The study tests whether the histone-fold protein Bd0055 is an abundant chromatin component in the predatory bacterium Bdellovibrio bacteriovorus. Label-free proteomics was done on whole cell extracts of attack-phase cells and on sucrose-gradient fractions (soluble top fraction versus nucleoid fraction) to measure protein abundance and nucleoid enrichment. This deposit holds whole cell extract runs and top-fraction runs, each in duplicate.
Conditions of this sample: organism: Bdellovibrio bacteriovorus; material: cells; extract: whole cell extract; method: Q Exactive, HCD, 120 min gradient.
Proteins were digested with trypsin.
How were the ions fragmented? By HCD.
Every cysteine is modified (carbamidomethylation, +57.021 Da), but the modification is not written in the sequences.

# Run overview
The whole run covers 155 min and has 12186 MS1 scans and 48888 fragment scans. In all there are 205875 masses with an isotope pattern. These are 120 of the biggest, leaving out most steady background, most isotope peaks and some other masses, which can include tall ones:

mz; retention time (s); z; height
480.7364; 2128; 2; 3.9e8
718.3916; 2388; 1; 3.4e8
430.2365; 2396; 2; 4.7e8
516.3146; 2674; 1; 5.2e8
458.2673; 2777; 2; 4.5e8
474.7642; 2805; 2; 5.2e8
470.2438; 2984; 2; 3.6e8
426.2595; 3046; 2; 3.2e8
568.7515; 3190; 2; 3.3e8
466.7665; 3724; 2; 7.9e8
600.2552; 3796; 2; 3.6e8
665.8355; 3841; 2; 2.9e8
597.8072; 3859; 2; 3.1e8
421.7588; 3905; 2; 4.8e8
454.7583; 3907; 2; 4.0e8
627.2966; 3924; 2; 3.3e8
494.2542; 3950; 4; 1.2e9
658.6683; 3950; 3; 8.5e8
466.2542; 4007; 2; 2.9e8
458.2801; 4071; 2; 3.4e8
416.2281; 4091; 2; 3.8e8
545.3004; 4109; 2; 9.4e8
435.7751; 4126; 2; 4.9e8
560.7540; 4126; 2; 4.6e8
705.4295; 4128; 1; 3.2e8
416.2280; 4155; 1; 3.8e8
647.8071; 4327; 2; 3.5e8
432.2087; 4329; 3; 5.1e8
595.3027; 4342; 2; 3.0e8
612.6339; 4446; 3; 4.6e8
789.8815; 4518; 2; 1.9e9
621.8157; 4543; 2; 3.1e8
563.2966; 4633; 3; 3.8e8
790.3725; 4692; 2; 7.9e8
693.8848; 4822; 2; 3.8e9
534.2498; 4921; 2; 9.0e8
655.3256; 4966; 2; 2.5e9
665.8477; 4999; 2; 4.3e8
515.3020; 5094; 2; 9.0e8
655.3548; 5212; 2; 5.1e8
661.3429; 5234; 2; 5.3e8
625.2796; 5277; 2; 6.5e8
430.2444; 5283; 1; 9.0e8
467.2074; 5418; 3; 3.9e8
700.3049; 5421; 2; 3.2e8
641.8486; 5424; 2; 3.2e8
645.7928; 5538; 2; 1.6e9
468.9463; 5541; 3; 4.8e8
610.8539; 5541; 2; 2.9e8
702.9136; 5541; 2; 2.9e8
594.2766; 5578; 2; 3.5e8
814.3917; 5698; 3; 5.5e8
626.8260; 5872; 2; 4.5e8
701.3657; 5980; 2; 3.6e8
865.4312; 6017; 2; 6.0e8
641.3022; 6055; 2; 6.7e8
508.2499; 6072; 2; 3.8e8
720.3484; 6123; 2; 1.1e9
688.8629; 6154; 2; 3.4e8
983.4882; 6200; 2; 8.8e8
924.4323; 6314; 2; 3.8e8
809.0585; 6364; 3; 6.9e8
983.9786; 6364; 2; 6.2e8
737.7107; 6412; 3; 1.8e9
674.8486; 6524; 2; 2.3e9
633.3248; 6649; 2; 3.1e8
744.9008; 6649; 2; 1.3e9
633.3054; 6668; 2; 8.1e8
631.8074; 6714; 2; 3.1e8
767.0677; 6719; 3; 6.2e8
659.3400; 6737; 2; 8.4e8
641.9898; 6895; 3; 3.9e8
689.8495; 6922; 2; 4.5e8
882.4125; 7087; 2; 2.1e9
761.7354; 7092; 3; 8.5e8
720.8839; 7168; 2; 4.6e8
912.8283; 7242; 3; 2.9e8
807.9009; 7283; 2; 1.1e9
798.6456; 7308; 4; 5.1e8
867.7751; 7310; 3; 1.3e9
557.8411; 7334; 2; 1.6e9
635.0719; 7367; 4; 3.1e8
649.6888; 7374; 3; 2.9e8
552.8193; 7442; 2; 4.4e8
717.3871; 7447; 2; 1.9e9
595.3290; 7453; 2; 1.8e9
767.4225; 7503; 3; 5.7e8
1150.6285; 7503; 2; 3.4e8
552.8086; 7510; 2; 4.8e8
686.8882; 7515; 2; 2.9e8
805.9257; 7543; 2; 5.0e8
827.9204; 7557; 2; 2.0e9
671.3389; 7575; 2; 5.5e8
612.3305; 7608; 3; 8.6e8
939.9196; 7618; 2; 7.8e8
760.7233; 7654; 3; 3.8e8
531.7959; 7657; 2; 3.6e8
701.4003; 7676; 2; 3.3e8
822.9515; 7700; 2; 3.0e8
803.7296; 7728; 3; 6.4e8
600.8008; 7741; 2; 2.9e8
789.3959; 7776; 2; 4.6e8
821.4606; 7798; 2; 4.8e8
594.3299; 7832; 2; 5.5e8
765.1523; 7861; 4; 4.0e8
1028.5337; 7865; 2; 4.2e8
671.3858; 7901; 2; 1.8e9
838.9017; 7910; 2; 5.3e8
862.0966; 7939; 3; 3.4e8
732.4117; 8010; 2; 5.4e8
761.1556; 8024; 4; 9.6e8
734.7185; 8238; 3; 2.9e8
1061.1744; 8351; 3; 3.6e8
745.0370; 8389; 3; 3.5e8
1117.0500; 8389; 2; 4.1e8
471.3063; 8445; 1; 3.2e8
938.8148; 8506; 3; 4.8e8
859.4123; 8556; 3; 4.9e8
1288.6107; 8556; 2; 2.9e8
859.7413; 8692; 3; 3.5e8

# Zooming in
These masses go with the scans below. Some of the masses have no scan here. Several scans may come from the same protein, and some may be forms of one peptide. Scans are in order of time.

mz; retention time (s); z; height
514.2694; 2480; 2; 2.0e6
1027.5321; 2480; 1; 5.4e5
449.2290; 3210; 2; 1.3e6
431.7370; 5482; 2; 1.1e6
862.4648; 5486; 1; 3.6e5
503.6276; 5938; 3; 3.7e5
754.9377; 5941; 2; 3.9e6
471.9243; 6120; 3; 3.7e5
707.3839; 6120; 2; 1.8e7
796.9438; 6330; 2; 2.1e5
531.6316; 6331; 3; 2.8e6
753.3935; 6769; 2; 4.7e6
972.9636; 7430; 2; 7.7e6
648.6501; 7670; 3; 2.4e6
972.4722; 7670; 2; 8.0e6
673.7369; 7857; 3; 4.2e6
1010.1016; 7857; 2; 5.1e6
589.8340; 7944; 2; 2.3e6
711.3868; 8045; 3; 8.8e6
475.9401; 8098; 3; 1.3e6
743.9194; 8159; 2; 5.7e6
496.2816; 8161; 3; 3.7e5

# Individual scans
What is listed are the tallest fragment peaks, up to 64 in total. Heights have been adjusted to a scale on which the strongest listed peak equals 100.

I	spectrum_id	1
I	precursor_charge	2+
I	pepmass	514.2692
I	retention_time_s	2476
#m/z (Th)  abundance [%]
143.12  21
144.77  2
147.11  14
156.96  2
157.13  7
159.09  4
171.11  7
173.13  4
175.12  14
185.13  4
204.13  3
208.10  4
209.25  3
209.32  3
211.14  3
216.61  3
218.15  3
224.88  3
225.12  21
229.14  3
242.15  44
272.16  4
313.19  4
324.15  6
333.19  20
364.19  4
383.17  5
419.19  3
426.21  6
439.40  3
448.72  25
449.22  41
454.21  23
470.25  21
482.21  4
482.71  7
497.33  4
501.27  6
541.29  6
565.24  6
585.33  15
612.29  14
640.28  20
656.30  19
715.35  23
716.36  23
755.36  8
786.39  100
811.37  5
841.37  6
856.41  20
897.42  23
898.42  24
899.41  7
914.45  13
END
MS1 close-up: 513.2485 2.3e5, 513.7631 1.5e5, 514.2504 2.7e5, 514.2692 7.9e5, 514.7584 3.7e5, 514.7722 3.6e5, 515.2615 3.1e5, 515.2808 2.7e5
Peak identities: 147.11 (y1) | 333.19 (y2) | 470.25 (y3) | 541.29 (y4) | 715.35 (y6) | 786.39 (y7) | 914.45 (y8) | 242.15 (b2) | 313.19 (b3) | 897.42 (y8-NH3) | 448.72 (y8-H2O++) | 225.12 (b2-NH3) | 324.15 (internal HW) | 383.17 (internal SSAH) | 482.21 (internal SAHW) | 159.09 (imm. W) | 898.42 (y8-NH3 13C)
Top hit: IQASSAHWK [0.99]
Protein: Transcription antitermination protein NusB (nusB, Q6MNX9)

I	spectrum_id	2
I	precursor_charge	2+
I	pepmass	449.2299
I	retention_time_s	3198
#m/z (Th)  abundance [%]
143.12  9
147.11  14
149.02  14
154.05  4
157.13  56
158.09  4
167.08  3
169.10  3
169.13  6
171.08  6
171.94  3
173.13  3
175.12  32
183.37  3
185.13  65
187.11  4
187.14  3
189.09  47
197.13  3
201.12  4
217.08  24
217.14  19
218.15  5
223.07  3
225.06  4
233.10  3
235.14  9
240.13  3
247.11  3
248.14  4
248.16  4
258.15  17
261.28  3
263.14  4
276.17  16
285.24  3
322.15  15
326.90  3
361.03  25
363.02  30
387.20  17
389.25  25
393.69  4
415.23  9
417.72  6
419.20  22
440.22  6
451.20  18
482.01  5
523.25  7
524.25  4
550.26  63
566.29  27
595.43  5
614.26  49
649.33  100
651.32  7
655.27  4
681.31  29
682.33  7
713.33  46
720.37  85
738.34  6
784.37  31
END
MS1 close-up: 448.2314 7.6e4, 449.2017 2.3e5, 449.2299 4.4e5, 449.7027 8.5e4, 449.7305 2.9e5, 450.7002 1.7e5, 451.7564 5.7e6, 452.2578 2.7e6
Peak identities: 175.12 (y1) | 322.15 (y2) | 451.20 (y3) | 614.26 (y4) | 713.33 (y5) | 784.37 (y6) | 185.13 (b2) | 158.09 (y1-NH3) | 258.15 (y2-CH4SO) | 387.20 (y3-CH4SO) | 550.26 (y4-CH4SO) | 649.33 (y5-CH4SO) | 720.37 (y6-CH4SO) | 157.13 (a2)
Top hit: IAVYEM(+15.99)R [0.99]
Protein: Transcription antitermination protein NusB (nusB, Q6MNX9)

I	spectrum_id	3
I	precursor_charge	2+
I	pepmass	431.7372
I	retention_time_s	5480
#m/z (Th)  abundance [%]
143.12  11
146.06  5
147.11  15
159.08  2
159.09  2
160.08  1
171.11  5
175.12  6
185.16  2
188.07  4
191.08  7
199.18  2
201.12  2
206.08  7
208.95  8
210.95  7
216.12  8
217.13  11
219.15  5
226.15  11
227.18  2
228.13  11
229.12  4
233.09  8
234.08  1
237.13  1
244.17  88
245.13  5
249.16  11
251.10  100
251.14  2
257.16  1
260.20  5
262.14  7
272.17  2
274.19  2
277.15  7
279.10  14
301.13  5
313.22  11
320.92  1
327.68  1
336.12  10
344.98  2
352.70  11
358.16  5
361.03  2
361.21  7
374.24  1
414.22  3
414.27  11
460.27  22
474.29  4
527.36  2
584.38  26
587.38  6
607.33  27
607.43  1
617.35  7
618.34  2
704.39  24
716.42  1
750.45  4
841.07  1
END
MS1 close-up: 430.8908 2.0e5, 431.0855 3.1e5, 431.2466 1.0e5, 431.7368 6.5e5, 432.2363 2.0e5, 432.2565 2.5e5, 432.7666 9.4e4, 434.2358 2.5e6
Peak identities: 147.11 (y1) | 244.17 (y2) | 414.27 (y4) | 527.36 (y5) | 584.38 (y6) | 279.10 (b2) | 336.12 (b3) | 226.15 (y2-H2O) | 251.10 (a2) | 143.12 (internal GI-CO) | 171.11 (internal GI) | 228.13 (internal GIG)
Top hit: DYGIGIPK [0.99]
Protein: histidine kinase (Bd1335, Q6MNC4)

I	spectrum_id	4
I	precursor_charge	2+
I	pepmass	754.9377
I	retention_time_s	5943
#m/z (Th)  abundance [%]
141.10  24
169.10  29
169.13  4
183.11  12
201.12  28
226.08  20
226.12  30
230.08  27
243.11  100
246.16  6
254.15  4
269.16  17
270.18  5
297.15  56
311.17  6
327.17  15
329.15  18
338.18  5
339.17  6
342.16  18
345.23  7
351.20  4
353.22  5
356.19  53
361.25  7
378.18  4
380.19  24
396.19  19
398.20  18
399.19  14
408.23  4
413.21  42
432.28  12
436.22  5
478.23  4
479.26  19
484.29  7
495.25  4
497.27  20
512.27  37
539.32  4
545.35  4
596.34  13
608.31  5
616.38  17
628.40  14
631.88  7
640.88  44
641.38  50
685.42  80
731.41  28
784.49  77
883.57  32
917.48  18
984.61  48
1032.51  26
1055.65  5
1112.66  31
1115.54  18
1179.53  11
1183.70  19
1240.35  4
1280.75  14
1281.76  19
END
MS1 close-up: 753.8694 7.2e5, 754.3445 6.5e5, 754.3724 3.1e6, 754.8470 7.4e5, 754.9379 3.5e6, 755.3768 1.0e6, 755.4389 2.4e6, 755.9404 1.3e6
Peak identities: 361.25 (y3) | 432.28 (y4) | 628.40 (y6) | 685.42 (y7) | 784.49 (y8) | 883.57 (y9) | 984.61 (y10) | 1055.65 (y11) | 1112.66 (y12) | 1183.70 (y13) | 1280.75 (y14) | 640.88 (y14++) | 484.29 (y10-NH3++) | 631.88 (y14-H2O++) | 436.22 (b5-H2O) | 608.31 (b7-H2O) | 201.12 (a2) | 226.12 (internal PAG) | 254.15 (internal VGP) | 297.15 (internal PAGA) | 353.22 (internal VVGP) | 398.20 (internal PAGAT) | 497.27 (internal PAGATV) | 641.38 (y14++ 13C) | 1281.76 (y14 13C)
Top hit: EVPAGATVVGPVATLK [0.99]
Protein: Serine acetyltransferase (cysE, Q6MIN7)

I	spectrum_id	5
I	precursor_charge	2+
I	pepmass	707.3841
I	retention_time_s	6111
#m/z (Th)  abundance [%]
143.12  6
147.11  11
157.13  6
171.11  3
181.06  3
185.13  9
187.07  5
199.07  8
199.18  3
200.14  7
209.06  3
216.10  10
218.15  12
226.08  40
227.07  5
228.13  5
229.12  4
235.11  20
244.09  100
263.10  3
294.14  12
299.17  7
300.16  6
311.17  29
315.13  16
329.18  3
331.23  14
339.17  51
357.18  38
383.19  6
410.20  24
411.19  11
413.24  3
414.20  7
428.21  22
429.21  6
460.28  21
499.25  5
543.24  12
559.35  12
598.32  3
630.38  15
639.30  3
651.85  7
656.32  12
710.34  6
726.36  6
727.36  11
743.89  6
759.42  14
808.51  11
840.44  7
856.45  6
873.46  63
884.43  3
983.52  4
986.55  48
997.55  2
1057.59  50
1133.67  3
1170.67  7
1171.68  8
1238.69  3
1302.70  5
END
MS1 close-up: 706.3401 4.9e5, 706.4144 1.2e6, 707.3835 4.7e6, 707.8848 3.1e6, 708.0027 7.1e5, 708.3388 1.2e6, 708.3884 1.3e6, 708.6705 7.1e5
Peak identities: 147.11 (y1) | 218.15 (y2) | 331.23 (y3) | 460.28 (y4) | 559.35 (y5) | 630.38 (y6) | 759.42 (y7) | 873.46 (y8) | 986.55 (y9) | 1057.59 (y10) | 1170.67 (y11) | 244.09 (b2) | 357.18 (b3) | 428.21 (b4) | 200.14 (y2-H2O) | 856.45 (y8-NH3) | 226.08 (b2-H2O) | 227.07 (b2-NH3) | 339.17 (b3-H2O) | 410.20 (b4-H2O) | 411.19 (b4-NH3) | 216.10 (a2) | 329.18 (a3) | 143.12 (internal AV-CO) | 157.13 (internal IA-CO) | 171.11 (internal AV) | 185.13 (internal IA) | 228.13 (internal NI) | 229.12 (internal VE) | 299.17 (internal NIA) | 300.16 (internal EAV) | 315.13 (internal NEA) | 414.20 (internal NEAV) | 1171.68 (y11 13C)
Top hit: ENIAINEAVEIAK [0.99]
Protein: Transcription antitermination protein NusB (nusB, Q6MNX9)

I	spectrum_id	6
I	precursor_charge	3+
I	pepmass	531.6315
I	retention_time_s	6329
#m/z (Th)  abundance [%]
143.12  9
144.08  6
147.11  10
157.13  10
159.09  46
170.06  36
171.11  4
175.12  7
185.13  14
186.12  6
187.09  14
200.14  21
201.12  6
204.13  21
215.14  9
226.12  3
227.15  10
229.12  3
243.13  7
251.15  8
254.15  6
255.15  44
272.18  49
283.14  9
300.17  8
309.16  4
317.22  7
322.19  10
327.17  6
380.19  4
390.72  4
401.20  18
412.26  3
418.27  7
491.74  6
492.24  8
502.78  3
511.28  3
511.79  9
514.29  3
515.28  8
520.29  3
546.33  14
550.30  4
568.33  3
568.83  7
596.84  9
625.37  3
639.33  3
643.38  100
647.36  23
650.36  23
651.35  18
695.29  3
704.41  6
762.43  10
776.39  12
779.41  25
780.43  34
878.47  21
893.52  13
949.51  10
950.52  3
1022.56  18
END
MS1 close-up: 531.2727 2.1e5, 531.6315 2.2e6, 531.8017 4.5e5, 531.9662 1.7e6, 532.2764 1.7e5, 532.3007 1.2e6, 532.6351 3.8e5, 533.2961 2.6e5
Peak identities: 147.11 (y1) | 204.13 (y2) | 317.22 (y3) | 418.27 (y4) | 546.33 (y6) | 643.38 (y7) | 322.19 (y7++) | 780.43 (y8) | 390.72 (y8++) | 893.52 (y9) | 1022.56 (y10) | 511.79 (y10++) | 568.33 (y11++) | 596.84 (y12++) | 647.36 (y13++) | 300.17 (b2) | 186.12 (y2-H2O) | 201.12 (y4-NH3++) | 625.37 (y7-H2O) | 762.43 (y8-H2O) | 502.78 (y10-H2O++) | 515.28 (b9-H2O++) | 272.18 (a2) | 143.12 (internal GI-CO) | 171.11 (internal GI) | 215.14 (internal LT) | 226.12 (internal PGA) | 243.13 (internal IE) | 251.15 (internal IH) | 327.17 (internal PGAT) | 380.19 (internal EIH) | 401.20 (internal TGIE) | 159.09 (imm. W)
Top hit: WLTGIEIHPGATLGK [0.99]
Protein: Serine acetyltransferase (cysE, Q6MIN7)
Apparently also in the isolation window: LAVESFLQR/2 at m/z 531.80, with 175.12 (y1) | 185.13 (b2) | 650.36 (y5) | 779.41 (y6) | 878.47 (y7) | 949.51 (y8)

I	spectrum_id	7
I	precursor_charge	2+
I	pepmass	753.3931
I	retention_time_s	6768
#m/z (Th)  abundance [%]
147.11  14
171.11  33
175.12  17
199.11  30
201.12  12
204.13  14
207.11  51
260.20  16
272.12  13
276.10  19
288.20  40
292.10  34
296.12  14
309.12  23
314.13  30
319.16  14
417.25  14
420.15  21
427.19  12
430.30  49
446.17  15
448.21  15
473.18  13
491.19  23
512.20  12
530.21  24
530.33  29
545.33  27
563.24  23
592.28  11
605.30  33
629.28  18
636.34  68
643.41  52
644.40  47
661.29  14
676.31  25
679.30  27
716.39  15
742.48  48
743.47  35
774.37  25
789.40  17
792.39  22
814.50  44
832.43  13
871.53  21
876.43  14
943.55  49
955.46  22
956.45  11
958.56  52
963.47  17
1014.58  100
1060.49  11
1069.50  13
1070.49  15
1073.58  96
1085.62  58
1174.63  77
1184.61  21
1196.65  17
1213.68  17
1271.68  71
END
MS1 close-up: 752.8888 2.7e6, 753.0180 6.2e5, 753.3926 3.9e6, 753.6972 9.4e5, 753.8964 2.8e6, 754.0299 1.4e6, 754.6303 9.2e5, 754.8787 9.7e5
Peak identities: 175.12 (y1) | 288.20 (y2) | 417.25 (y3) | 530.33 (y4) | 643.41 (y5) | 742.48 (y6) | 871.53 (y7) | 958.56 (y8) | 1073.58 (y9) | 1174.63 (y10) | 1271.68 (y11) | 636.34 (y11++) | 207.11 (a2) | 296.12 (internal PTD-H2O) | 314.13 (internal PTD) | 530.21 (internal PTDSE) | 629.28 (internal PTDSEV)
Top hit: AYPTDSEVIIEIR [0.99]
Protein: histidine kinase (Bd1335, Q6MNC4)

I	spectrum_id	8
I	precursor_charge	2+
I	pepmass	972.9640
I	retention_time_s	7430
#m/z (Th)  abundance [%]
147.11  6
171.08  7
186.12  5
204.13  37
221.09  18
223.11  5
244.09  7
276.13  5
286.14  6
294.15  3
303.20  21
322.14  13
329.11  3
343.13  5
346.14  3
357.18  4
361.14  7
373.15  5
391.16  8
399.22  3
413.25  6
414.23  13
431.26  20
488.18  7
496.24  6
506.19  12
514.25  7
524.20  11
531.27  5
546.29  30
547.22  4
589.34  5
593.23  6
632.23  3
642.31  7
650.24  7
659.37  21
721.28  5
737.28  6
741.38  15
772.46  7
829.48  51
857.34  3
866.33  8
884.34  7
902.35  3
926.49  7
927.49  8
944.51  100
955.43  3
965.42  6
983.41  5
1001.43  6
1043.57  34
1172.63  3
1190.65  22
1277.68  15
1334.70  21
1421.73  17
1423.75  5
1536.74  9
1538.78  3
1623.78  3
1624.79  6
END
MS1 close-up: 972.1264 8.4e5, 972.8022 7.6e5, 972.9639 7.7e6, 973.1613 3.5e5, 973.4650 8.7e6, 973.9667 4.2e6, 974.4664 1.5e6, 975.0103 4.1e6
Peak identities: 147.11 (y1) | 204.13 (y2) | 303.20 (y3) | 431.26 (y4) | 546.29 (y5) | 659.37 (y6) | 772.46 (y7) | 829.48 (y8) | 944.51 (y9) | 1043.57 (y10) | 1190.65 (y11) | 1277.68 (y12) | 1334.70 (y13) | 1421.73 (y14) | 1623.78 (y16) | 221.09 (b2) | 322.14 (b3) | 524.20 (b5) | 902.35 (b9) | 1001.43 (b10) | 186.12 (y2-H2O) | 413.25 (y4-H2O) | 414.23 (y4-NH3) | 926.49 (y9-H2O) | 927.49 (y9-NH3) | 1172.63 (y11-H2O) | 391.16 (b4-H2O) | 506.19 (b5-H2O) | 650.24 (b7-H2O) | 737.28 (b8-H2O) | 884.34 (b9-H2O) | 983.41 (b10-H2O) | 294.15 (a3) | 244.09 (internal DQ) | 286.14 (internal N(+0.98)GL) | 357.18 (internal LDQ) | 399.22 (internal N(+0.98)GLL)
Top hit: YGTSDSGSFVN(+0.98)GLLDQVGK [0.99]
Protein: Transcription antitermination protein NusB (nusB, Q6MNX9)

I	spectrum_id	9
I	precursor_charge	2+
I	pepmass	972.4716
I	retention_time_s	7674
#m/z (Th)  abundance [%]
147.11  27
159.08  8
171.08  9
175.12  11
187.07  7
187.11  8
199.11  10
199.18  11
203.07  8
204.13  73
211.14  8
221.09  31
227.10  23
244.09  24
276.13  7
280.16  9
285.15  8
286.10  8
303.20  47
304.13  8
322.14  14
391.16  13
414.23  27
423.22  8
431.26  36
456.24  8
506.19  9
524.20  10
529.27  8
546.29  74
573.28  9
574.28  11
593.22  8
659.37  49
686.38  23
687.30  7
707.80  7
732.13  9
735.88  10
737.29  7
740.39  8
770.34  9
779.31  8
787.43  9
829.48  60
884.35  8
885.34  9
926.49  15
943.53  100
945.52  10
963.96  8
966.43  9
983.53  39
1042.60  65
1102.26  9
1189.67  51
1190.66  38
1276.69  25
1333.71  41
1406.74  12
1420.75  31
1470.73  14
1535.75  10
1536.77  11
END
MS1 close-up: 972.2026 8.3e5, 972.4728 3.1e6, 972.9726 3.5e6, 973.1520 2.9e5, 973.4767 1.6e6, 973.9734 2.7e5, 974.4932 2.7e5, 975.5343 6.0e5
Compared with scan 8, this peptide measures about 0.98 Da lighter. Shared peaks include that scan's b5, y1, y2, y3, y4, y5, y6 and y8. Moved by the same mass: that scan's y9 to 943.53, y10 to 1042.60, y11 to 1189.67, y12 to 1276.69, y13 to 1333.71.
Peak identities: 147.11 (y1) | 204.13 (y2) | 303.20 (y3) | 431.26 (y4) | 546.29 (y5) | 659.37 (y6) | 829.48 (y8) | 943.53 (y9) | 1042.60 (y10) | 1189.67 (y11) | 1276.69 (y12) | 1333.71 (y13) | 1420.75 (y14) | 1535.75 (y15) | 221.09 (b2) | 322.14 (b3) | 524.20 (b5) | 187.11 (y2-NH3) | 414.23 (y4-NH3) | 529.27 (y5-NH3) | 926.49 (y9-NH3) | 304.13 (b3-H2O) | 391.16 (b4-H2O) | 506.19 (b5-H2O) | 593.22 (b6-H2O) | 737.29 (b8-H2O) | 884.35 (b9-H2O) | 963.96 (p-NH3++) | 159.08 (internal GT) | 203.07 (internal SD) | 244.09 (internal DQ) | 285.15 (internal NGL) | 456.24 (internal LDQV)
Top hit: YGTSDSGSFVNGLLDQVGK [0.99]
Protein: Transcription antitermination protein NusB (nusB, Q6MNX9)

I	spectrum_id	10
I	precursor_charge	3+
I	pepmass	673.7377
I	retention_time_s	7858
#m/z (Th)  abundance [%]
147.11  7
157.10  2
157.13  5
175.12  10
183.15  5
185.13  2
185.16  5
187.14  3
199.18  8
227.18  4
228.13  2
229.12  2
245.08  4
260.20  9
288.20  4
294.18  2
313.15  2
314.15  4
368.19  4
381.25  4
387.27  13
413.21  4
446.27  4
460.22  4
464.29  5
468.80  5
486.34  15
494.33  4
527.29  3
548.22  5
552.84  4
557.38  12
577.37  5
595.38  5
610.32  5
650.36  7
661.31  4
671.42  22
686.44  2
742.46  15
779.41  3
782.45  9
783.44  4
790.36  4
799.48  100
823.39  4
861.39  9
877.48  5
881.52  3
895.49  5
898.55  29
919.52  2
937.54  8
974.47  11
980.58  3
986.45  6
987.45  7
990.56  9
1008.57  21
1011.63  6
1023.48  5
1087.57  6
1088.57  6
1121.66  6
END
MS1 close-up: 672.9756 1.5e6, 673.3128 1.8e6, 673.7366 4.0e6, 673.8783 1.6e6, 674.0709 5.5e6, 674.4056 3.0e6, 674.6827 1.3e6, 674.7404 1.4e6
Peak identities: 175.12 (y1) | 288.20 (y2) | 387.27 (y3) | 486.34 (y4) | 557.38 (y5) | 671.42 (y6) | 742.46 (y7) | 799.48 (y8) | 898.55 (y9) | 1011.63 (y10) | 227.18 (b2) | 381.25 (b4) | 494.33 (b5) | 595.38 (b6) | 937.54 (b10) | 1008.57 (b11) | 1121.66 (b12) | 782.45 (y8-NH3) | 881.52 (y9-NH3) | 577.37 (b6-H2O) | 919.52 (b10-H2O) | 990.56 (b11-H2O) | 199.18 (a2) | 980.58 (a11) | 157.10 (internal VG) | 228.13 (internal VGA) | 314.15 (internal GANA)
Top hit: ILGPITIGDGALVGANAVVIR [0.99]
Protein: Serine acetyltransferase (cysE, Q6MIN7)
Apparently also in the isolation window: AIPTNFIQIDEEGFALSR/3 at m/z 674.35, with 185.13 (b2) | 446.27 (y4) | 650.36 (y6) | 779.41 (y7) | 1023.48 (y9)

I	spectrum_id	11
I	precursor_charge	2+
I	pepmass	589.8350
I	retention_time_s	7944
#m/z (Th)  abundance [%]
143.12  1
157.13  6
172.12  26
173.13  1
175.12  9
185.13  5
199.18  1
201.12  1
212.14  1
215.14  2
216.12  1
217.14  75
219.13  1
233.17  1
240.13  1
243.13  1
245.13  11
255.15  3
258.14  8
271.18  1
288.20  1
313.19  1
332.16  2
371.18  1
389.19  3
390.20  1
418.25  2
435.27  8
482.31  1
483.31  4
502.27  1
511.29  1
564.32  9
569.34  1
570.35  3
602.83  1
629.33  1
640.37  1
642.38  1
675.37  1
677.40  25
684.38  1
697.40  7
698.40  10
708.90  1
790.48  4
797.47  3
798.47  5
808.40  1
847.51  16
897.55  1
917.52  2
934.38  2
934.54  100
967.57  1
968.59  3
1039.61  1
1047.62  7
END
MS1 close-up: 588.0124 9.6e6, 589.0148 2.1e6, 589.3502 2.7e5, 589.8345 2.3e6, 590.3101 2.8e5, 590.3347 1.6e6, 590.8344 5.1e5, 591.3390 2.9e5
Peak identities: 175.12 (y1) | 288.20 (y2) | 435.27 (y3) | 564.32 (y4) | 677.40 (y5) | 790.48 (y6) | 847.51 (y7) | 934.54 (y8) | 1047.62 (y9) | 245.13 (b2) | 332.16 (b3) | 389.19 (b4) | 502.27 (b5) | 271.18 (y2-NH3) | 371.18 (b4-H2O) | 217.14 (a2) | 173.13 (internal IS-CO) | 201.12 (internal IS) | 215.14 (internal LE-CO) | 240.13 (internal ISG-H2O) | 243.13 (internal LE) | 258.14 (internal ISG) | 390.20 (internal LEF)
Top hit: MISGILEFLR [0.99]
Protein: Serine acetyltransferase (cysE, Q6MIN7)

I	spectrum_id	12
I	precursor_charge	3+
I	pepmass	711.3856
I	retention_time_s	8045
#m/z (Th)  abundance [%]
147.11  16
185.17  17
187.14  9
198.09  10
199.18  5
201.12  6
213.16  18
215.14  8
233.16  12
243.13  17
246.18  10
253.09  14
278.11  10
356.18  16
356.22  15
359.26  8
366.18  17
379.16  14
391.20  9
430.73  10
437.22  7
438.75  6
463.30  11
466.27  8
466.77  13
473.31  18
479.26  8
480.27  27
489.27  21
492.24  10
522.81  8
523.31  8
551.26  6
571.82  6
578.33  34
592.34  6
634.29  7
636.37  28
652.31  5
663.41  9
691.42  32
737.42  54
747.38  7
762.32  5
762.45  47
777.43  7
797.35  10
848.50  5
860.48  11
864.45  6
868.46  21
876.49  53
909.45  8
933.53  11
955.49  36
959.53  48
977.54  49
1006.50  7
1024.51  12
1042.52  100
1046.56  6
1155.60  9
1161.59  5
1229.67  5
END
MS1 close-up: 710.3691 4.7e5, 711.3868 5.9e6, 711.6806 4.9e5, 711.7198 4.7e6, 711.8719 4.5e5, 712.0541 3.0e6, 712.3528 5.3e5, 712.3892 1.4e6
Peak identities: 147.11 (y1) | 246.18 (y2) | 359.26 (y3) | 473.31 (y4) | 636.37 (y5) | 737.42 (y6) | 868.46 (y7) | 955.49 (y8) | 1042.52 (y9) | 1155.60 (y10) | 213.16 (b2) | 463.30 (b4) | 578.33 (b5) | 691.42 (b6) | 762.45 (b7) | 876.49 (b8) | 438.75 (b8++) | 977.54 (b9) | 489.27 (b9++) | 1024.51 (y9-H2O) | 959.53 (b9-H2O) | 480.27 (b9-H2O++) | 185.17 (a2) | 848.50 (a8) | 187.14 (internal TL-CO) | 201.12 (internal LS) | 215.14 (internal TL) | 253.09 (internal HD) | 278.11 (internal YN) | 366.18 (internal IHD) | 379.16 (internal TYN) | 391.20 (internal YNL) | 437.22 (internal HDIA) | 479.26 (internal LIHD) | 492.24 (internal TYNL)
Top hit: VLIHDIANTLSSMTYNLVK [0.99]
Protein: histidine kinase (Bd1335, Q6MNC4)

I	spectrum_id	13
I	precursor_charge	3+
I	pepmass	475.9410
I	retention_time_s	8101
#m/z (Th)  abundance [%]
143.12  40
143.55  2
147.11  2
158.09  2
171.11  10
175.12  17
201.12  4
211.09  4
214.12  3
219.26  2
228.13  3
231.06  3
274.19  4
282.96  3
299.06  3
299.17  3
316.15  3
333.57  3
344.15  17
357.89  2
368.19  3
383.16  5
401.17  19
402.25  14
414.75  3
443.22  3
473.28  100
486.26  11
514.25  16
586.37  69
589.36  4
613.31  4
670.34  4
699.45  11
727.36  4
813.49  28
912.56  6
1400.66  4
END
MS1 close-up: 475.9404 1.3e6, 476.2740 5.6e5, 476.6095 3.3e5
Peak identities: 175.12 (y1) | 274.19 (y2) | 402.25 (y3) | 473.28 (y4) | 586.37 (y5) | 699.45 (y6) | 813.49 (y7) | 912.56 (y8) | 171.11 (b2) | 401.17 (b4) | 514.25 (b5) | 613.31 (b6) | 727.36 (b7) | 158.09 (y1-NH3) | 383.16 (b4-H2O) | 143.12 (a2) | 486.26 (a5) | 214.12 (internal VN) | 228.13 (internal NL) | 231.06 (internal DD) | 299.17 (internal AQV) | 344.15 (internal DDI) | 443.22 (internal VDDI)
Top hit: AVDDIVNLLAQVR [0.99]
Protein: histidine kinase (Bd1335, Q6MNC4)

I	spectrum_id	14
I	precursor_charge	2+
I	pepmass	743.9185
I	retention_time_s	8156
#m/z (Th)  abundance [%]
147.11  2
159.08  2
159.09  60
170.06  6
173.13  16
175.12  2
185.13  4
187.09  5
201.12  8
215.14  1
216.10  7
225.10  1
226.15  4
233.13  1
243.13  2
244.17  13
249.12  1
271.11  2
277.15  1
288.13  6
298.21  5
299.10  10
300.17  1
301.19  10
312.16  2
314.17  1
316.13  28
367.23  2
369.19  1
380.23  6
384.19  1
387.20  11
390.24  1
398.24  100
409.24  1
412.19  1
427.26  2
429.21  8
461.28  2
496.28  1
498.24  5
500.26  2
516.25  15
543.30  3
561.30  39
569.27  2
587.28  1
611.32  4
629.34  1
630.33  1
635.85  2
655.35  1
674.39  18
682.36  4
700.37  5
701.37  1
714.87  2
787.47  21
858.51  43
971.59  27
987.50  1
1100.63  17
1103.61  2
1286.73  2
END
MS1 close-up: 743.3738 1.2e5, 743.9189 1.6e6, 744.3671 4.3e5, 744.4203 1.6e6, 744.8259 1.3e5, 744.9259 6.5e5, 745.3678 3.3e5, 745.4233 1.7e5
Peak identities: 147.11 (y1) | 244.17 (y2) | 301.19 (y3) | 398.24 (y4) | 561.30 (y5) | 674.39 (y6) | 787.47 (y7) | 858.51 (y8) | 971.59 (y9) | 1100.63 (y10) | 201.12 (b2) | 387.20 (b3) | 516.25 (b4) | 629.34 (b5) | 700.37 (b6) | 226.15 (y2-H2O) | 380.23 (y4-H2O) | 369.19 (b3-H2O) | 498.24 (b4-H2O) | 611.32 (b5-H2O) | 682.36 (b6-H2O) | 173.13 (a2) | 185.13 (internal IA) | 215.14 (internal EI-CO) | 243.13 (internal EI) | 277.15 (internal LY) | 288.13 (internal WE-CO) | 298.21 (internal IAL) | 300.17 (internal LW) | 314.17 (internal EIA) | 316.13 (internal WE) | 390.24 (internal LLY) | 427.26 (internal EIAL) | 429.21 (internal LWE) | 461.28 (internal ALLY) | 159.09 (imm. W)
Top hit: SLWEIALLYPGPK [0.99]
Protein: Serine acetyltransferase (cysE, Q6MIN7)

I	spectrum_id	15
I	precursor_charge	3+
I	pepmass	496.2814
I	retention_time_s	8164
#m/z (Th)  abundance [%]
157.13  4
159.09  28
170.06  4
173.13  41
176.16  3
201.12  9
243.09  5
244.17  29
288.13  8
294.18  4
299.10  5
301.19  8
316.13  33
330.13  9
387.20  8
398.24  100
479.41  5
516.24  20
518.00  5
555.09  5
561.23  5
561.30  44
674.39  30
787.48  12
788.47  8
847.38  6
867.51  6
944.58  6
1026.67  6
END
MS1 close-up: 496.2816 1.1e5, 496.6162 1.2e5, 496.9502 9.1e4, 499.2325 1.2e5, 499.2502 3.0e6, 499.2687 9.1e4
Same neutral mass as scan 14, in a different charge state and at about the same time. Recurring here: that scan's b3, b4, y2, y3, y4, y5, y6 and y7.
Peak identities: 244.17 (y2) | 301.19 (y3) | 398.24 (y4) | 561.30 (y5) | 674.39 (y6) | 787.48 (y7) | 201.12 (b2) | 387.20 (b3) | 516.24 (b4) | 173.13 (a2) | 288.13 (internal WE-CO) | 316.13 (internal WE) | 159.09 (imm. W)
Top hit: SLWEIALLYPGPK [0.99]
Protein: Serine acetyltransferase (cysE, Q6MIN7)

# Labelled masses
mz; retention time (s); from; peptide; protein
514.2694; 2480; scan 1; IQASSAHWK; nusB
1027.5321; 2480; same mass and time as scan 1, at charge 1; IQASSAHWK; nusB
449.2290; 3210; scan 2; IAVYEM(+15.99)R; nusB
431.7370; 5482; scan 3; DYGIGIPK; histidine kinase (Q6MNC4)
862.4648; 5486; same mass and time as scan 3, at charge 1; DYGIGIPK; histidine kinase (Q6MNC4)
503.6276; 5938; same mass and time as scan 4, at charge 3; EVPAGATVVGPVATLK; cysE
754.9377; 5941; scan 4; EVPAGATVVGPVATLK; cysE
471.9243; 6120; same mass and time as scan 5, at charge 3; ENIAINEAVEIAK; nusB
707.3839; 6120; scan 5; ENIAINEAVEIAK; nusB
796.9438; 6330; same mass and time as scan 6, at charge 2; WLTGIEIHPGATLGK; cysE
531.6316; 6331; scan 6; WLTGIEIHPGATLGK; cysE
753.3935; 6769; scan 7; AYPTDSEVIIEIR; histidine kinase (Q6MNC4)
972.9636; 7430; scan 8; YGTSDSGSFVN(+0.98)GLLDQVGK; nusB
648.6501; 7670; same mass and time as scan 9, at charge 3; YGTSDSGSFVNGLLDQVGK; nusB
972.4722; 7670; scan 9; YGTSDSGSFVNGLLDQVGK; nusB
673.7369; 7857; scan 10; ILGPITIGDGALVGANAVVIR; cysE
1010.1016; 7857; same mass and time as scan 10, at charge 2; ILGPITIGDGALVGANAVVIR; cysE
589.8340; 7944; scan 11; MISGILEFLR; cysE
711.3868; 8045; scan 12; VLIHDIANTLSSMTYNLVK; histidine kinase (Q6MNC4)
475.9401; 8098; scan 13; AVDDIVNLLAQVR; histidine kinase (Q6MNC4)
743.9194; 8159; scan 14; SLWEIALLYPGPK; cysE
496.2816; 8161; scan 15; SLWEIALLYPGPK; cysE

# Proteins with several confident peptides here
- Scans 1, 2, 5, 8 and 9: 4 peptides of Transcription antitermination protein NusB (nusB, Q6MNX9). These scans cover residues 65-73, 87-93, 101-113 and 115-133 of its 135 residues.
- Scans 3, 7, 12 and 13: 4 peptides of histidine kinase (Bd1335, Q6MNC4). These scans cover residues 216-234, 255-267 and 352-372 of its 443 residues.
- Scans 4, 6, 10, 11, 14 and 15: 5 peptides of Serine acetyltransferase (cysE, Q6MIN7). These scans cover residues 1-10, 21-33, 62-76 and 132-168 of its 168 residues.